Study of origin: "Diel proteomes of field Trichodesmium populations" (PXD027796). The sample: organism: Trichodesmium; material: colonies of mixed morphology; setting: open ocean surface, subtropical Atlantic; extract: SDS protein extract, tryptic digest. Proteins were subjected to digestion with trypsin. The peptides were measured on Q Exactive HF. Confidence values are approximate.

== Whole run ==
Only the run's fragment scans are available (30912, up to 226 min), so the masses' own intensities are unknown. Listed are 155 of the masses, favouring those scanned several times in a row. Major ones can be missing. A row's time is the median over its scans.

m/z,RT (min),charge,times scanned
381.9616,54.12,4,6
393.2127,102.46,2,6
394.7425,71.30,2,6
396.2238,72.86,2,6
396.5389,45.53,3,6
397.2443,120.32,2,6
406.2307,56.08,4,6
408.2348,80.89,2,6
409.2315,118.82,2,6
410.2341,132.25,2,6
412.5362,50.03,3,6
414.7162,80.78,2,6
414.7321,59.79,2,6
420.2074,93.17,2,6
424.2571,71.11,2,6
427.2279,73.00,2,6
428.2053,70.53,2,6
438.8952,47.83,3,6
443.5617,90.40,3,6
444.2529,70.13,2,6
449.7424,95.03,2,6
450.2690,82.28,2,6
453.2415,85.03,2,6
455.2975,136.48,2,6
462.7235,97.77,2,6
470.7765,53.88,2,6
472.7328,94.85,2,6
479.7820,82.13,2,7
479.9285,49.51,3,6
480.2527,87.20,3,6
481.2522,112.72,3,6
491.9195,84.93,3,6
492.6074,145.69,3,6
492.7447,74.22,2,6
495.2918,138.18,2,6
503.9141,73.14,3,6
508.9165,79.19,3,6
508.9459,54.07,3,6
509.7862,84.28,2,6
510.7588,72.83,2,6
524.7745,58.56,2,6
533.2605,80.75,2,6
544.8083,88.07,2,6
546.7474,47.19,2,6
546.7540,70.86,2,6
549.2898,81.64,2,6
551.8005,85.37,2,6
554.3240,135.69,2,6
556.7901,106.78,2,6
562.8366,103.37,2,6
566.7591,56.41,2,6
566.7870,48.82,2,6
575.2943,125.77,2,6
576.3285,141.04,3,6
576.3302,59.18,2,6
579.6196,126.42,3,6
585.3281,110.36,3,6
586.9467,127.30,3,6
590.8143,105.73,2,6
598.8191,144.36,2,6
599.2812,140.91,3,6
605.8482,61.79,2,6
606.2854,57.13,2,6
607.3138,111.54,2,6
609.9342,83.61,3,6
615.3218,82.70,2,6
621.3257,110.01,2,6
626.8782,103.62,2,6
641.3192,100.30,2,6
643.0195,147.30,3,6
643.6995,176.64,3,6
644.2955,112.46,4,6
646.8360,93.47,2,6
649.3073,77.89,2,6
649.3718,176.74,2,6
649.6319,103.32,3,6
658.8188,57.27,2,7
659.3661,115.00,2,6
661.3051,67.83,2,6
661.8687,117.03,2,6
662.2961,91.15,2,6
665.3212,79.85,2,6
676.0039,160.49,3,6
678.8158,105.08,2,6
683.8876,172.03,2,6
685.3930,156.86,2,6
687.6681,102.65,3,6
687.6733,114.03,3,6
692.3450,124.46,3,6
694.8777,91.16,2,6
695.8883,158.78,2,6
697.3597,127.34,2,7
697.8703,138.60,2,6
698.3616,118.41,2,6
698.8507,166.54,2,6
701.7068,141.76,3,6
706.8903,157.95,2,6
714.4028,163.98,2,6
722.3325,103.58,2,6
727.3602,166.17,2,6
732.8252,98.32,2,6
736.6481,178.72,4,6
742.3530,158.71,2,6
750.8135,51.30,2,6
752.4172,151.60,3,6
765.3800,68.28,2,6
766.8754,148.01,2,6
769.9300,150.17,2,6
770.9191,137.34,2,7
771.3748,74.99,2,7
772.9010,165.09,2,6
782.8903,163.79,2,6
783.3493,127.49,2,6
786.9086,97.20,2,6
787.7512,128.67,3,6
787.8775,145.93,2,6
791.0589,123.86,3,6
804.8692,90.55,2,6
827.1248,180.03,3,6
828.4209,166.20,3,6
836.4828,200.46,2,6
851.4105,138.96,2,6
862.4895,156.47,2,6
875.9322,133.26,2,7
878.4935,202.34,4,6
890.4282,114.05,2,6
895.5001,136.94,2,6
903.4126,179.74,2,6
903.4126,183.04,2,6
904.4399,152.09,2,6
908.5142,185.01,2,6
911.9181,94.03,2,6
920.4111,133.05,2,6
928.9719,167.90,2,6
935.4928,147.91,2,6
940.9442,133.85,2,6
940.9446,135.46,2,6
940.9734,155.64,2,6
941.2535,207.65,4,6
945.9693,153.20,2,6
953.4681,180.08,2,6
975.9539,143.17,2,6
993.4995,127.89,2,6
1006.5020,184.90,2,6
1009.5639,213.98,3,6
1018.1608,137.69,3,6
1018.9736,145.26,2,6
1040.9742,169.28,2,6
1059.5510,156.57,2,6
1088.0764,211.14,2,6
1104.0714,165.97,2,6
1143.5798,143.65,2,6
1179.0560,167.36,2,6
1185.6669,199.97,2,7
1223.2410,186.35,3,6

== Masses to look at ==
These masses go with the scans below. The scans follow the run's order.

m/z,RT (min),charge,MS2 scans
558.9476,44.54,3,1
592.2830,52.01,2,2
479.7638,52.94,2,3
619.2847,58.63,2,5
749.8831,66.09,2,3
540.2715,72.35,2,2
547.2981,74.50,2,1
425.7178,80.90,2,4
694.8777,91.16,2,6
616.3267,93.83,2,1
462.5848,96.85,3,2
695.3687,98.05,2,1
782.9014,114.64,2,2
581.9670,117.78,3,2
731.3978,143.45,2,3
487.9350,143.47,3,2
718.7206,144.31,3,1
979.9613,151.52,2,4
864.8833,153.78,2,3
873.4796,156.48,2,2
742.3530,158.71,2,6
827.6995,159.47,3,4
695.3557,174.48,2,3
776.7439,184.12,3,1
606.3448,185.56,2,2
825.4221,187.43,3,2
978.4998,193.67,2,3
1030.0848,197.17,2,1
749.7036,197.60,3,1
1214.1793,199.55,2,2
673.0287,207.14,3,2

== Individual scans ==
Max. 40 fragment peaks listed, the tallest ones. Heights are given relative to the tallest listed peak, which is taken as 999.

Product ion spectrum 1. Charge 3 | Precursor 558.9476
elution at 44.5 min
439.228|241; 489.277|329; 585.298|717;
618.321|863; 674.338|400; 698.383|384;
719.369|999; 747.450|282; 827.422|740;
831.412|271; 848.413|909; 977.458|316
What each peak is:
m/z 439.23: b4-NH3
m/z 585.30: b5
m/z 698.38: b6
m/z 719.37: y6
m/z 827.42: b7
m/z 848.41: y7
m/z 977.46: y8
Candidates:
#1 KAQQELEEAEDRTK (confidence 0.90)

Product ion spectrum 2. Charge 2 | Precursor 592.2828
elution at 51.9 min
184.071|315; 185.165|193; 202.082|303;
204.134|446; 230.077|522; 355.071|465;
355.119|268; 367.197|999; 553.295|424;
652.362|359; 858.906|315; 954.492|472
What each peak is:
m/z 202.08: a2
m/z 204.13: y2
m/z 230.08: b2
m/z 367.20: y3
m/z 553.30: y5
m/z 652.36: y6
m/z 954.49: y9
Candidates:
#1 NDSTNVSVYGK (confidence 0.99)

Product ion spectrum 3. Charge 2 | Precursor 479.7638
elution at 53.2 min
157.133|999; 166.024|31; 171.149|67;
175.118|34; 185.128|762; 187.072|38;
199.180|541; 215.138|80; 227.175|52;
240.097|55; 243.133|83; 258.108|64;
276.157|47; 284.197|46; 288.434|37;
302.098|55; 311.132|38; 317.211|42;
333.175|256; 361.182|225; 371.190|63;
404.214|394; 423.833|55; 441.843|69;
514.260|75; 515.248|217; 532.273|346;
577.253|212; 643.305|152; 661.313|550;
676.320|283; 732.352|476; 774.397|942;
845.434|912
What each peak is:
m/z 157.13: a2
m/z 185.13: b2
m/z 187.07: internal-GE
m/z 215.14: internal-LE-CO
m/z 240.10: internal-EQ-H2O
m/z 243.13: internal-LE
m/z 258.11: internal-EQ
m/z 276.16: y2
m/z 333.18: y3
m/z 371.19: internal-LEQ
m/z 404.21: y4
m/z 514.26: y5-H2O
m/z 515.25: y5-NH3
m/z 532.27: y5
m/z 643.31: y6-H2O
m/z 661.31: y6
m/z 774.40: y7
m/z 845.43: y8
Candidates:
#1 IALEQAGEK (confidence 0.99)

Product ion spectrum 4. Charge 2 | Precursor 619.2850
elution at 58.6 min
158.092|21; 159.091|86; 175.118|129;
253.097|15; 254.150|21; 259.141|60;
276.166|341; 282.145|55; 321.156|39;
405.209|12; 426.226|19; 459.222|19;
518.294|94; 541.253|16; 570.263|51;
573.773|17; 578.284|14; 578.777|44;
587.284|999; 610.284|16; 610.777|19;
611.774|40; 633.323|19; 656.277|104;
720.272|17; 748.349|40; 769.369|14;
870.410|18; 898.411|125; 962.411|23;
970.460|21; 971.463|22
What each peak is:
m/z 158.09: y1-NH3
m/z 159.09: imm. W
m/z 175.12: y1
m/z 259.14: y2-NH3
m/z 276.17: y2
m/z 405.21: y3
m/z 426.23: b3-CH4SO
m/z 518.29: y4
m/z 541.25: b4-CH4SO
m/z 587.28: p-CH4SO^2
m/z 610.28: p-H2O^2
m/z 610.78: p-NH3^2
m/z 633.32: y5
m/z 656.28: b5-CH4SO
m/z 720.27: b5
m/z 748.35: y6
m/z 898.41: b7-CH4SO
m/z 962.41: b7
Candidates:
#1 WM[Oxidation]RDDLETR (confidence 0.98)

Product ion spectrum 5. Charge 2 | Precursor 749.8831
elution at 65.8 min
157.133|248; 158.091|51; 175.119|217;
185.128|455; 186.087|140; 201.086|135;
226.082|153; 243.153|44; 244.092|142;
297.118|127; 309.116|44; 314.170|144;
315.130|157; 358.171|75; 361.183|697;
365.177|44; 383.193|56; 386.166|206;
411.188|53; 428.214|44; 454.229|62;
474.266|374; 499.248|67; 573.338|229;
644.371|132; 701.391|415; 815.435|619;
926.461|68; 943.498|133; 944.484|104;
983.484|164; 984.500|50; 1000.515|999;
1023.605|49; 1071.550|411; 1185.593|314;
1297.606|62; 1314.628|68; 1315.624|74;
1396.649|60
What each peak is:
m/z 157.13: a2
m/z 158.09: y1-NH3
m/z 175.12: y1
m/z 185.13: b2
m/z 186.09: internal-NA
m/z 201.09: internal-AE
m/z 226.08: internal-EN-H2O
m/z 244.09: internal-EN
m/z 297.12: internal-AEN-H2O
m/z 314.17: b3
m/z 315.13: internal-AEN
m/z 361.18: y3
m/z 386.17: internal-AENA
m/z 411.19: b4-NH3
m/z 428.21: b4
m/z 474.27: y4
m/z 499.25: b5
m/z 573.34: y5
m/z 644.37: y6
m/z 701.39: y7
m/z 815.44: y8
m/z 926.46: y9-NH3
m/z 943.50: y9
m/z 983.48: y10-NH3
m/z 1000.52: y10
m/z 1071.55: y11
m/z 1185.59: y12
m/z 1297.61: y13-NH3
m/z 1314.63: y13
m/z 1315.62: y13+i
Candidates:
#1 IAENAGQNGAVIGER (confidence 0.99)

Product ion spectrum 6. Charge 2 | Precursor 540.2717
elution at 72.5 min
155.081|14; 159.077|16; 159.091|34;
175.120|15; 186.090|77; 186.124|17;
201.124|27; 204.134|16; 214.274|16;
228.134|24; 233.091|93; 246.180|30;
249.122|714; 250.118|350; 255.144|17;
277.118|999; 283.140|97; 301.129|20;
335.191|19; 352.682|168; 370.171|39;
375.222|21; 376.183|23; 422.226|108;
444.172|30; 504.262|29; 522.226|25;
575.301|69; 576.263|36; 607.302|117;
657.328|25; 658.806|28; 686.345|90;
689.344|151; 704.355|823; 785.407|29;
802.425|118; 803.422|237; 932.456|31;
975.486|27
What each peak is:
m/z 155.08: internal-PG
m/z 249.12: a2
m/z 277.12: b2
m/z 283.14: internal-PGQ
m/z 335.19: y3
m/z 352.68: y7^2
m/z 370.17: internal-PGQS
m/z 376.18: b3
m/z 422.23: y4
m/z 607.30: y6
m/z 686.35: y7-H2O
m/z 704.36: y7
m/z 785.41: y8-H2O
m/z 803.42: y8
m/z 932.46: y9
Candidates:
#1 FEVPGQSSTK (confidence 0.99)

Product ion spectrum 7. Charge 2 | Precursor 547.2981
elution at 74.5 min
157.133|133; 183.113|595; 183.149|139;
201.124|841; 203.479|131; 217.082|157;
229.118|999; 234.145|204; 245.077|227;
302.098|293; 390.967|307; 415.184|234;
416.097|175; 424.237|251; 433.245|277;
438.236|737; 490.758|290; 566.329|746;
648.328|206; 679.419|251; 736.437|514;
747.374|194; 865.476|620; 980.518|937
What each peak is:
m/z 201.12: a2
m/z 217.08: internal-DE-CO
m/z 229.12: b2
m/z 234.15: y2
m/z 245.08: internal-DE
m/z 302.10: internal-DEG
m/z 415.18: b4
m/z 424.24: y8-H2O^2
m/z 433.25: y8^2
m/z 438.24: y4
m/z 490.76: y9^2
m/z 566.33: y5
m/z 679.42: y6
m/z 736.44: y7
m/z 865.48: y8
m/z 980.52: y9
Candidates:
#1 LDEGIKGFSK (confidence 0.99)

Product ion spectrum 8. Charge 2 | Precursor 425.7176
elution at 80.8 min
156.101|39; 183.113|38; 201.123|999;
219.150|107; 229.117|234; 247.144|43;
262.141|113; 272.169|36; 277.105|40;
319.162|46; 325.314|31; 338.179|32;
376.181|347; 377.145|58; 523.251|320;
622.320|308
What each peak is:
m/z 201.12: a2
m/z 219.15: internal-VF-CO
m/z 229.12: b2
m/z 247.14: internal-VF
m/z 262.14: y2
m/z 319.16: y3
m/z 376.18: y4
m/z 377.15: internal-FGGD
m/z 523.25: y5
m/z 622.32: y6
Candidates:
#1 DIVFGGDK (confidence 0.90)

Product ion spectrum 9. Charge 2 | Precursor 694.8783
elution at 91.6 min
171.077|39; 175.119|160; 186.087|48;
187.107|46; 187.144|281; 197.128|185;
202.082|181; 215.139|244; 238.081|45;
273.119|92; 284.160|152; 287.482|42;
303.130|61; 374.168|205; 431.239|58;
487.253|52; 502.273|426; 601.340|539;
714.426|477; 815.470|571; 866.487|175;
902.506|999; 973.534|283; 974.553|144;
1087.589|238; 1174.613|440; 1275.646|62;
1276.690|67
What each peak is:
m/z 175.12: y1
m/z 186.09: internal-NA
m/z 187.14: a2
m/z 197.13: b2-H2O
m/z 202.08: internal-SN
m/z 215.14: b2
m/z 273.12: internal-SNA
m/z 284.16: b3-H2O
m/z 303.13: internal-TSN
m/z 374.17: internal-TSNA
m/z 431.24: y4
m/z 487.25: b5
m/z 502.27: y5
m/z 601.34: y6
m/z 714.43: y7
m/z 815.47: y8
m/z 902.51: y9
m/z 973.53: y10
m/z 1087.59: y11
m/z 1174.61: y12
m/z 1275.65: y13
Candidates:
#1 ITSNASTIVANAAR (confidence 0.99)

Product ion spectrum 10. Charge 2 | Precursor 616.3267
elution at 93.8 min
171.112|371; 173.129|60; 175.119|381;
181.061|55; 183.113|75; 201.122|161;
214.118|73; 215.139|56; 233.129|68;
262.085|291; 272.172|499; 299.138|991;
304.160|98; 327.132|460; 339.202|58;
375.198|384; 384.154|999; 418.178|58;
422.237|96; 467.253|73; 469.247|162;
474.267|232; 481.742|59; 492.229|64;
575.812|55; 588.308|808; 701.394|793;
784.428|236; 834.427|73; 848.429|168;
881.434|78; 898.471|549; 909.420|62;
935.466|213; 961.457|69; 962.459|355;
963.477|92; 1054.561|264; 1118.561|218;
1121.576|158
What each peak is:
m/z 171.11: b2
m/z 175.12: y1
m/z 304.16: y2
m/z 375.20: y3
m/z 418.18: internal-GVNM[Oxidation]
m/z 474.27: y4
m/z 481.74: y8^2
m/z 588.31: y5
m/z 701.39: y6
m/z 784.43: y7-CH4SO
m/z 848.43: y7
m/z 898.47: y8-CH4SO
m/z 1054.56: y10-CH4SO
m/z 1118.56: y10
Candidates:
#1 IGVNM[Oxidation]INVAER (confidence 0.99)

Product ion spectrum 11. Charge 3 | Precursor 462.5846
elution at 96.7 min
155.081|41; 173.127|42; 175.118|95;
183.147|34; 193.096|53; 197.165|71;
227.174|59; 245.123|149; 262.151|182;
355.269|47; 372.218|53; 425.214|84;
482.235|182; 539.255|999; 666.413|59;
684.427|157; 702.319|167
What each peak is:
m/z 175.12: y1
m/z 227.17: internal-II
m/z 245.12: y2-NH3
m/z 262.15: y2
m/z 355.27: b3
m/z 425.21: y3
m/z 482.24: y4
m/z 539.26: y5
m/z 666.41: b6-H2O
m/z 684.43: b6
m/z 702.32: y6
Candidates:
#1 KIIIDTYGGYSR (confidence 0.99)

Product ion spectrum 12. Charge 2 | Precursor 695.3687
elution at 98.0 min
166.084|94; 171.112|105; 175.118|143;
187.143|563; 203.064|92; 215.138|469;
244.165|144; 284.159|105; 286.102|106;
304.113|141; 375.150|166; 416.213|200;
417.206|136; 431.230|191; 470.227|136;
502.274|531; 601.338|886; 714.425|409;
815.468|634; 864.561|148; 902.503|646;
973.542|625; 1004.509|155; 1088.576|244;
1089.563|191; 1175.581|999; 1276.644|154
Compared with scan 9, this peptide measures about 0.98 Da heavier. Shared peaks include scan 9's y1, y4, y5, y6, y7, y8, y9 and y10. Shifted by that mass: scan 9's y11 to 1088.58, y12 to 1175.58, y13 to 1276.64.
What each peak is:
m/z 171.11: internal-VA
m/z 175.12: y1
m/z 187.14: a2
m/z 203.06: internal-SN[Deamidated]
m/z 215.14: b2
m/z 284.16: b3-H2O
m/z 286.10: internal-TSN[Deamidated]-H2O
m/z 304.11: internal-TSN[Deamidated]
m/z 375.15: internal-TSN[Deamidated]A
m/z 431.23: y4
m/z 470.23: b5-H2O
m/z 502.27: y5
m/z 601.34: y6
m/z 714.43: y7
m/z 815.47: y8
m/z 902.50: y9
m/z 973.54: y10
m/z 1088.58: y11
m/z 1175.58: y12
m/z 1276.64: y13
Candidates:
#1 ITSN[Deamidated]ASTIVANAAR (confidence 0.99)

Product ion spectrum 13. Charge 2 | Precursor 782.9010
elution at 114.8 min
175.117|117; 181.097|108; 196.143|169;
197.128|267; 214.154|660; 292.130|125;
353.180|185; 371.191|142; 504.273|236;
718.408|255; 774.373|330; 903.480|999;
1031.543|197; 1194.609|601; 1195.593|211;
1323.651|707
What each peak is:
m/z 175.12: y1
m/z 214.15: a2
m/z 292.13: internal-YQ
m/z 353.18: b3-H2O
m/z 371.19: b3
m/z 504.27: y4
m/z 718.41: y6
m/z 903.48: y8
m/z 1031.54: y9
m/z 1194.61: y10
m/z 1323.65: y11
Candidates:
#1 QIEYQGQTISLER (confidence 0.99)

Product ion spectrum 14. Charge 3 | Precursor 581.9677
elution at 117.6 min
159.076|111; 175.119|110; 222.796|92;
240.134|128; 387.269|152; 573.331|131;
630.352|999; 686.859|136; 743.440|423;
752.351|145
What each peak is:
m/z 175.12: y1
m/z 240.13: b3-H2O
m/z 387.27: y3
m/z 573.33: y5
m/z 630.35: y6
m/z 686.86: y12^2
m/z 743.44: y7
Candidates:
#1 GSLNNEEEKIGADIVR (confidence 0.90)

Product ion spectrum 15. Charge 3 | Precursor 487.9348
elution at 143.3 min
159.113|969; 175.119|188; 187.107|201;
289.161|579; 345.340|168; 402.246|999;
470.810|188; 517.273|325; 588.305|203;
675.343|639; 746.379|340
What each peak is:
m/z 159.11: a2
m/z 175.12: y1
m/z 187.11: b2
m/z 289.16: y3
m/z 402.25: y4
m/z 517.27: y5
m/z 588.31: y6
m/z 675.34: y7
m/z 746.38: y8
Candidates:
#1 SVLTTTIASADLGGR (confidence 0.99)

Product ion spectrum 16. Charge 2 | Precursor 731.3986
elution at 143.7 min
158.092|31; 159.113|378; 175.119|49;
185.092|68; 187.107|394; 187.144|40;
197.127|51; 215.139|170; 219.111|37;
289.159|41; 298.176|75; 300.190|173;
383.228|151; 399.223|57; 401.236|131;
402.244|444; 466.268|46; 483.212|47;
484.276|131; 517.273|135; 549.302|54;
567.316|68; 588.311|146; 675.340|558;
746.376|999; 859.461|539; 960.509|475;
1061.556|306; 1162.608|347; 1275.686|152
Same neutral mass as scan 15, at another charge and at about the same time. The peaks in common include that scan's b2, y1, y3, y4, y5, y6, y7 and y8.
What each peak is:
m/z 158.09: y1-NH3
m/z 159.11: a2
m/z 175.12: y1
m/z 187.11: b2
m/z 187.14: internal-LT-CO
m/z 197.13: internal-LT-H2O
m/z 215.14: internal-LT
m/z 289.16: y3
m/z 300.19: b3
m/z 383.23: b4-H2O
m/z 401.24: b4
m/z 402.24: y4
m/z 484.28: b5-H2O
m/z 517.27: y5
m/z 588.31: y6
m/z 675.34: y7
m/z 746.38: y8
m/z 859.46: y9
m/z 960.51: y10
m/z 1061.56: y11
m/z 1162.61: y12
m/z 1275.69: y13
Candidates:
#1 SVLTTTIASADLGGR (confidence 0.99)

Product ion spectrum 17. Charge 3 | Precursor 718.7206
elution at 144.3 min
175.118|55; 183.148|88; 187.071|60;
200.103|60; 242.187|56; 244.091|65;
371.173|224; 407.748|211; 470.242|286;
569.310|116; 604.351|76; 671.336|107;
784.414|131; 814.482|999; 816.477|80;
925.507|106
What each peak is:
m/z 187.07: internal-GE
m/z 200.10: internal-AQ
m/z 242.19: b2
m/z 244.09: internal-DQ
m/z 371.17: internal-PIC[Carbamidomethyl]
m/z 407.75: y7^2
m/z 470.24: internal-PIC[Carbamidomethyl]V
m/z 569.31: internal-PIC[Carbamidomethyl]VV
m/z 604.35: y5
m/z 671.34: b6
m/z 784.41: b7
m/z 814.48: y7
m/z 925.51: y8-NH3
Candidates:
#1 LKDQGEILEDAQPIC[Carbamidomethyl]VVVK (confidence 0.90)

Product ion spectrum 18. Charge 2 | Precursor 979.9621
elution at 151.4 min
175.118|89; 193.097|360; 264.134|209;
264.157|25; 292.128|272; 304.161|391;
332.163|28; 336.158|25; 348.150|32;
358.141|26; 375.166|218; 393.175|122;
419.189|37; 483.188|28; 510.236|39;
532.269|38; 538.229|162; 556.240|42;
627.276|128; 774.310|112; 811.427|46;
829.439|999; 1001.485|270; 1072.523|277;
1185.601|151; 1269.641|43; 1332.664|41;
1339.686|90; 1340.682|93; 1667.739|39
What each peak is:
m/z 175.12: y1
m/z 193.10: a1
m/z 264.13: a2
m/z 292.13: b2
m/z 304.16: y2
m/z 332.16: internal-AM[Oxidation]L
m/z 375.17: b3-H2O
m/z 393.18: b3
m/z 419.19: y3
m/z 483.19: internal-TYAM[Oxidation]
m/z 532.27: y4
m/z 538.23: b4-H2O
m/z 556.24: b4
m/z 627.28: b5
m/z 774.31: b6
m/z 811.43: y7-H2O
m/z 829.44: y7
m/z 1001.49: y9
m/z 1072.52: y10
m/z 1185.60: y11
m/z 1339.69: y13-CH4SO
m/z 1340.68: y13-CH4SO+i
Candidates:
#1 [Carbamidomethyl]-YATYAM[Oxidation]LAGDPSILDER (confidence 0.75)

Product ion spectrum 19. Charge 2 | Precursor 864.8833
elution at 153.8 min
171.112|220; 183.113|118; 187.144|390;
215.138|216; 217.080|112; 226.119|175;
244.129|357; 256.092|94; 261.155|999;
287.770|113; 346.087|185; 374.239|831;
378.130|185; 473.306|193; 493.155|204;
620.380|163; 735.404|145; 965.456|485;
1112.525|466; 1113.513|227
What each peak is:
m/z 171.11: b2
m/z 217.08: internal-TD
m/z 244.13: y2-NH3
m/z 261.16: y2
m/z 346.09: internal-DDD
m/z 374.24: y3
m/z 378.13: internal-DDF
m/z 473.31: y4
m/z 493.16: internal-DDDF
m/z 620.38: y5
m/z 735.40: y6
m/z 965.46: y8
m/z 1112.53: y9
Candidates:
#1 LGTDDDFDDDFVLNK (confidence 0.99)

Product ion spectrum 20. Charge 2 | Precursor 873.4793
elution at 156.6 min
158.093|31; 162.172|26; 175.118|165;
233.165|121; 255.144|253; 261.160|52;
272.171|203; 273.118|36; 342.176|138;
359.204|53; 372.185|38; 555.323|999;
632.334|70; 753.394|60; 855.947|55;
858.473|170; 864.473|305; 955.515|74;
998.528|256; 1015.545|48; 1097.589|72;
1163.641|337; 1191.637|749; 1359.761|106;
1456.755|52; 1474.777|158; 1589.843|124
What each peak is:
m/z 158.09: y1-NH3
m/z 175.12: y1
m/z 233.17: a2
m/z 255.14: y2-NH3
m/z 261.16: b2
m/z 272.17: y2
m/z 273.12: internal-SGQ
m/z 342.18: y3-NH3
m/z 359.20: y3
m/z 372.19: internal-SGQV
m/z 555.32: y5
m/z 632.33: b6
m/z 864.47: p-H2O^2
m/z 998.53: y9-NH3
m/z 1015.55: y9
m/z 1097.59: y10-NH3
m/z 1163.64: a11
m/z 1191.64: b11
m/z 1456.76: b14-H2O
m/z 1474.78: b14
Candidates:
#1 LFSGQVVPVIEPVSPR, carrying a sodium ion in place of a proton (+21.982 Da) at an undetermined site (confidence 0.40)

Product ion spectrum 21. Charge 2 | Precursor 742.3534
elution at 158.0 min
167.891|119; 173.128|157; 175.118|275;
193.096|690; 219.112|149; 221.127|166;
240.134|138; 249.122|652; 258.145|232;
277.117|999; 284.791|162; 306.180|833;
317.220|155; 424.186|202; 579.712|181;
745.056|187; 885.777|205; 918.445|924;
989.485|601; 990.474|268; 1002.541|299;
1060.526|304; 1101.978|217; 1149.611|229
What each peak is: no ion series assigned
Candidates: unassigned

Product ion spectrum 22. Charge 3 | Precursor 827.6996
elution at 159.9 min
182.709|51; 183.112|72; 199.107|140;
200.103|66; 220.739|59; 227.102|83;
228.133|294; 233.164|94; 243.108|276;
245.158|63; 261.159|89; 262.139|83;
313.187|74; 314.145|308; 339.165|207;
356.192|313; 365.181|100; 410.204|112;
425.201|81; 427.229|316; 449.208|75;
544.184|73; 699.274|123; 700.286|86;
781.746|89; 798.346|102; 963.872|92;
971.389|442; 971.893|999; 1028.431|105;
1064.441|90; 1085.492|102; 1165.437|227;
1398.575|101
What each peak is: no ion series assigned
Candidates: unknown

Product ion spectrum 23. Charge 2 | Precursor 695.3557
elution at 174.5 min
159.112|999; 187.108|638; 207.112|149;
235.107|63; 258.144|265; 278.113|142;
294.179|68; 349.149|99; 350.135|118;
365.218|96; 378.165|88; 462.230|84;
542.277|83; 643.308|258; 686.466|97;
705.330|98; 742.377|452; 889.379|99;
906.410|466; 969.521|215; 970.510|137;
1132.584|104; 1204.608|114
What each peak is:
m/z 159.11: a2
m/z 187.11: b2
m/z 207.11: internal-AY-CO
m/z 235.11: internal-AY
m/z 258.14: b3
m/z 278.11: internal-YN
m/z 294.18: y2
m/z 349.15: internal-AYN
m/z 350.14: internal-YDA
m/z 365.22: y3
m/z 378.17: internal-VYD
m/z 462.23: y4-H2O
m/z 643.31: y5
m/z 742.38: y6
Candidates:
#1 SVAYNIVYDAFK (confidence 0.99)

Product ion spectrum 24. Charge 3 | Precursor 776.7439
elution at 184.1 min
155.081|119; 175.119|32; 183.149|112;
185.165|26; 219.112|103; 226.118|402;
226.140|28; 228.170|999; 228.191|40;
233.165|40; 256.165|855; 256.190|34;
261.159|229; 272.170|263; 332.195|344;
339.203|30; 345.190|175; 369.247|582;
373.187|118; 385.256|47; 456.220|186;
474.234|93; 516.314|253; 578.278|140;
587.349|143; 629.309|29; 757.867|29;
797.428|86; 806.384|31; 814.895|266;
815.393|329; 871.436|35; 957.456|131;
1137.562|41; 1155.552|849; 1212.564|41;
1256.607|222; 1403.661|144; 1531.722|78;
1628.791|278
What each peak is:
m/z 155.08: internal-PG
m/z 175.12: y1
m/z 219.11: internal-FA
m/z 226.12: internal-PGA
m/z 228.17: a2
m/z 233.17: internal-LF-CO
m/z 256.17: b2
m/z 261.16: internal-LF
m/z 272.17: y2
m/z 332.20: internal-LFA
m/z 339.20: internal-ALPG
m/z 369.25: b3
m/z 373.19: internal-PGAF
m/z 385.26: y3
m/z 474.23: internal-PGAFT
m/z 516.31: b4
m/z 578.28: y10^2
m/z 587.35: b5
m/z 757.87: y14-NH3^2
m/z 797.43: y7
m/z 806.38: y15-NH3^2
m/z 814.90: y15^2
m/z 815.39: y15^2+i
m/z 871.44: y16^2
m/z 957.46: y8
m/z 1137.56: y10-H2O
m/z 1155.55: y10
m/z 1256.61: y11
m/z 1403.66: y12
m/z 1531.72: y14
m/z 1628.79: y15
Candidates:
#1 [Carbamidomethyl]-VVLFALPGAFTPTC[Carbamidomethyl]SSTHLPR (confidence 0.75)

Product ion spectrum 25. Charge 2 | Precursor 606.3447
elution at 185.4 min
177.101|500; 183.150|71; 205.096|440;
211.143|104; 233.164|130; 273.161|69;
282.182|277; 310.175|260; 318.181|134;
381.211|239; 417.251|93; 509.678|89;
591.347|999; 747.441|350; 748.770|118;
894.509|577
What each peak is:
m/z 177.10: a2
m/z 183.15: internal-PL-CO
m/z 205.10: b2
m/z 211.14: internal-PL
m/z 282.18: internal-PLA
m/z 310.18: y2
m/z 318.18: b3
m/z 381.21: y3
m/z 417.25: internal-IFGV
m/z 591.35: y5
m/z 747.44: y7
m/z 894.51: y8
Candidates:
#1 GFIFGVPLAYK (confidence 0.99)

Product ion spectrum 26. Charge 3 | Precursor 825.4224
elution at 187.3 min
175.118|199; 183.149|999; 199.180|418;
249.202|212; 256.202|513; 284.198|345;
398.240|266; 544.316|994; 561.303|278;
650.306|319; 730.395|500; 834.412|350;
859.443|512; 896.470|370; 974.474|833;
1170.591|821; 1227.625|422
What each peak is:
m/z 175.12: y1
m/z 256.20: a2
m/z 284.20: b2
m/z 398.24: b3
m/z 544.32: y6
m/z 561.30: b4
m/z 730.40: y7
m/z 834.41: b6
m/z 859.44: y8
m/z 974.47: y9
m/z 1170.59: y11
m/z 1227.63: y12
Candidates:
#1 [Carbamidomethyl]-LINYC[Carbamidomethyl]LVVGGTGPVDEWGIAGAR (confidence 0.65)

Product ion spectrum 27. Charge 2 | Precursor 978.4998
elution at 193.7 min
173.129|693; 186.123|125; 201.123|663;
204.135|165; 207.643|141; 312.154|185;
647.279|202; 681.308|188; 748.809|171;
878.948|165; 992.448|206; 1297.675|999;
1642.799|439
What each peak is:
m/z 173.13: a2
m/z 186.12: y2-H2O
m/z 201.12: b2
m/z 204.14: y2
m/z 992.45: b9
m/z 1297.68: y12
m/z 1642.80: y15
Candidates:
#1 SLLDTEPVDLLIGNSYGK + a sodium ion in place of a proton (+21.982 Da) (site open) (confidence 0.40)

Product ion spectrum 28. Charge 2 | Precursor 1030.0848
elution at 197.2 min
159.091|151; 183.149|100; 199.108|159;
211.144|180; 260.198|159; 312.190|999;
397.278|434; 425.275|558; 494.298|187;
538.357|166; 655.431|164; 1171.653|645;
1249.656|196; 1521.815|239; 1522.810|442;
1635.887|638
What each peak is:
m/z 183.15: internal-PL-CO
m/z 199.11: b2
m/z 211.14: internal-PL
m/z 260.20: y2
m/z 312.19: b3
m/z 397.28: a4
m/z 425.28: b4
m/z 494.30: y4
m/z 538.36: b5
m/z 1249.66: y11
m/z 1521.82: y14
m/z 1635.89: b16-NH3
Candidates:
#1 TPLIIGSKEDVALVESFIK (confidence 0.90)

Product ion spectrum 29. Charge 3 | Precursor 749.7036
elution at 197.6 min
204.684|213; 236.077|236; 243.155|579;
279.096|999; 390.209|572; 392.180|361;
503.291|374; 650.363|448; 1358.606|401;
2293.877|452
What each peak is:
m/z 279.10: b2
m/z 390.21: y4
m/z 392.18: b3
m/z 503.29: y5
m/z 650.36: y6
Candidates:
#1 YDLISGLKDSFENDFIASGR (confidence 0.90)

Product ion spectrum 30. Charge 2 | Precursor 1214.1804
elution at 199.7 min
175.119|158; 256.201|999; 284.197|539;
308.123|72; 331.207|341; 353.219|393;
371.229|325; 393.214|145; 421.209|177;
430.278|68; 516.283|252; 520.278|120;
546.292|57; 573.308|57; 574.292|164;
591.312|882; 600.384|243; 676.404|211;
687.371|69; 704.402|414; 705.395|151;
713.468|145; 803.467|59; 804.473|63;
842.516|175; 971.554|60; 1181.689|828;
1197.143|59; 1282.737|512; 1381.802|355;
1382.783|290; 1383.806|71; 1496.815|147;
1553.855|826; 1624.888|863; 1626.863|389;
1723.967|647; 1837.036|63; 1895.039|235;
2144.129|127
What each peak is:
m/z 175.12: y1
m/z 284.20: internal-IVA
m/z 331.21: y3
m/z 353.22: b3-H2O
m/z 371.23: b3
m/z 421.21: internal-VTYG
m/z 430.28: y4
m/z 516.28: b4-H2O
m/z 573.31: b5-H2O
m/z 591.31: b5
m/z 600.38: y6
m/z 676.40: a6
m/z 704.40: b6
m/z 713.47: y7
m/z 803.47: b7
m/z 842.52: y8
m/z 971.55: y9
m/z 1181.69: y11
m/z 1282.74: y12
m/z 1381.80: y13
m/z 1553.86: y15
m/z 1624.89: y16
m/z 1723.97: y17
m/z 1837.04: y18
Candidates:
#1 [Carbamidomethyl]-LVTYGIVAGDVTPIEEIGLVGVR (confidence 0.65)

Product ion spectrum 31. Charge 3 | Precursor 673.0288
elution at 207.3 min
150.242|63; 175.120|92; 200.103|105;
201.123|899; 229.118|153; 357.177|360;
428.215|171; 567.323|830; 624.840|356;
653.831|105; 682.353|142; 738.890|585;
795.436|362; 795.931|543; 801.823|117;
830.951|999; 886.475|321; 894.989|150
What each peak is:
m/z 175.12: y1
m/z 200.10: internal-QA
m/z 201.12: a2
m/z 229.12: b2
m/z 357.18: b3
m/z 428.22: b4
m/z 567.32: y9^2
m/z 624.84: y10^2
m/z 682.35: y11^2
m/z 738.89: y12^2
m/z 795.44: y13^2
m/z 795.93: y13^2+i
m/z 830.95: y14^2
m/z 886.48: y15-NH3^2
m/z 894.99: y15^2
Candidates:
#1 DLQAIIDDLRYEVAQVR (confidence 0.99)

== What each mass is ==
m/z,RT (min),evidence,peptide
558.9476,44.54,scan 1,KAQQELEEAEDRTK
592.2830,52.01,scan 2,NDSTNVSVYGK
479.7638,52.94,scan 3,IALEQAGEK
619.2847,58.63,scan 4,WM[Oxidation]RDDLETR
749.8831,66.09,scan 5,IAENAGQNGAVIGER
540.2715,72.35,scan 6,FEVPGQSSTK
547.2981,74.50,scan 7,LDEGIKGFSK
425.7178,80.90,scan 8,DIVFGGDK
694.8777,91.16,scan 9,ITSNASTIVANAAR
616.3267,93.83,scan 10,IGVNM[Oxidation]INVAER
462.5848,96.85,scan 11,KIIIDTYGGYSR
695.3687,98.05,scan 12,ITSN[Deamidated]ASTIVANAAR
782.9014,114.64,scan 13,QIEYQGQTISLER
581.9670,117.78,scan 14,GSLNNEEEKIGADIVR
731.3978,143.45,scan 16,SVLTTTIASADLGGR
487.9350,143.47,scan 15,SVLTTTIASADLGGR
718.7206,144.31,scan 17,LKDQGEILEDAQPIC[Carbamidomethyl]VVVK
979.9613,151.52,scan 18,[Carbamidomethyl]-YATYAM[Oxidation]LAGDPSILDER (uncertain)
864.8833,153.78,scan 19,LGTDDDFDDDFVLNK
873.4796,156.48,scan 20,LFSGQVVPVIEPVSPR + a sodium ion in place of a proton (+21.982 Da) (site open) (only a guess)
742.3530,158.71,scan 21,unlabelled
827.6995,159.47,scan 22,unlabelled
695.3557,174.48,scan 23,SVAYNIVYDAFK
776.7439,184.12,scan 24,[Carbamidomethyl]-VVLFALPGAFTPTC[Carbamidomethyl]SSTHLPR (uncertain)
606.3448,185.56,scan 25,GFIFGVPLAYK
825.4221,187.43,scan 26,[Carbamidomethyl]-LINYC[Carbamidomethyl]LVVGGTGPVDEWGIAGAR (uncertain)
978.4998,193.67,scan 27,SLLDTEPVDLLIGNSYGK + a sodium ion in place of a proton (+21.982 Da) (site open) (only a guess)
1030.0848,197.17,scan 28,TPLIIGSKEDVALVESFIK
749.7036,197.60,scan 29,YDLISGLKDSFENDFIASGR
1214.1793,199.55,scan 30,[Carbamidomethyl]-LVTYGIVAGDVTPIEEIGLVGVR (uncertain)
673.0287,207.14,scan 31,DLQAIIDDLRYEVAQVR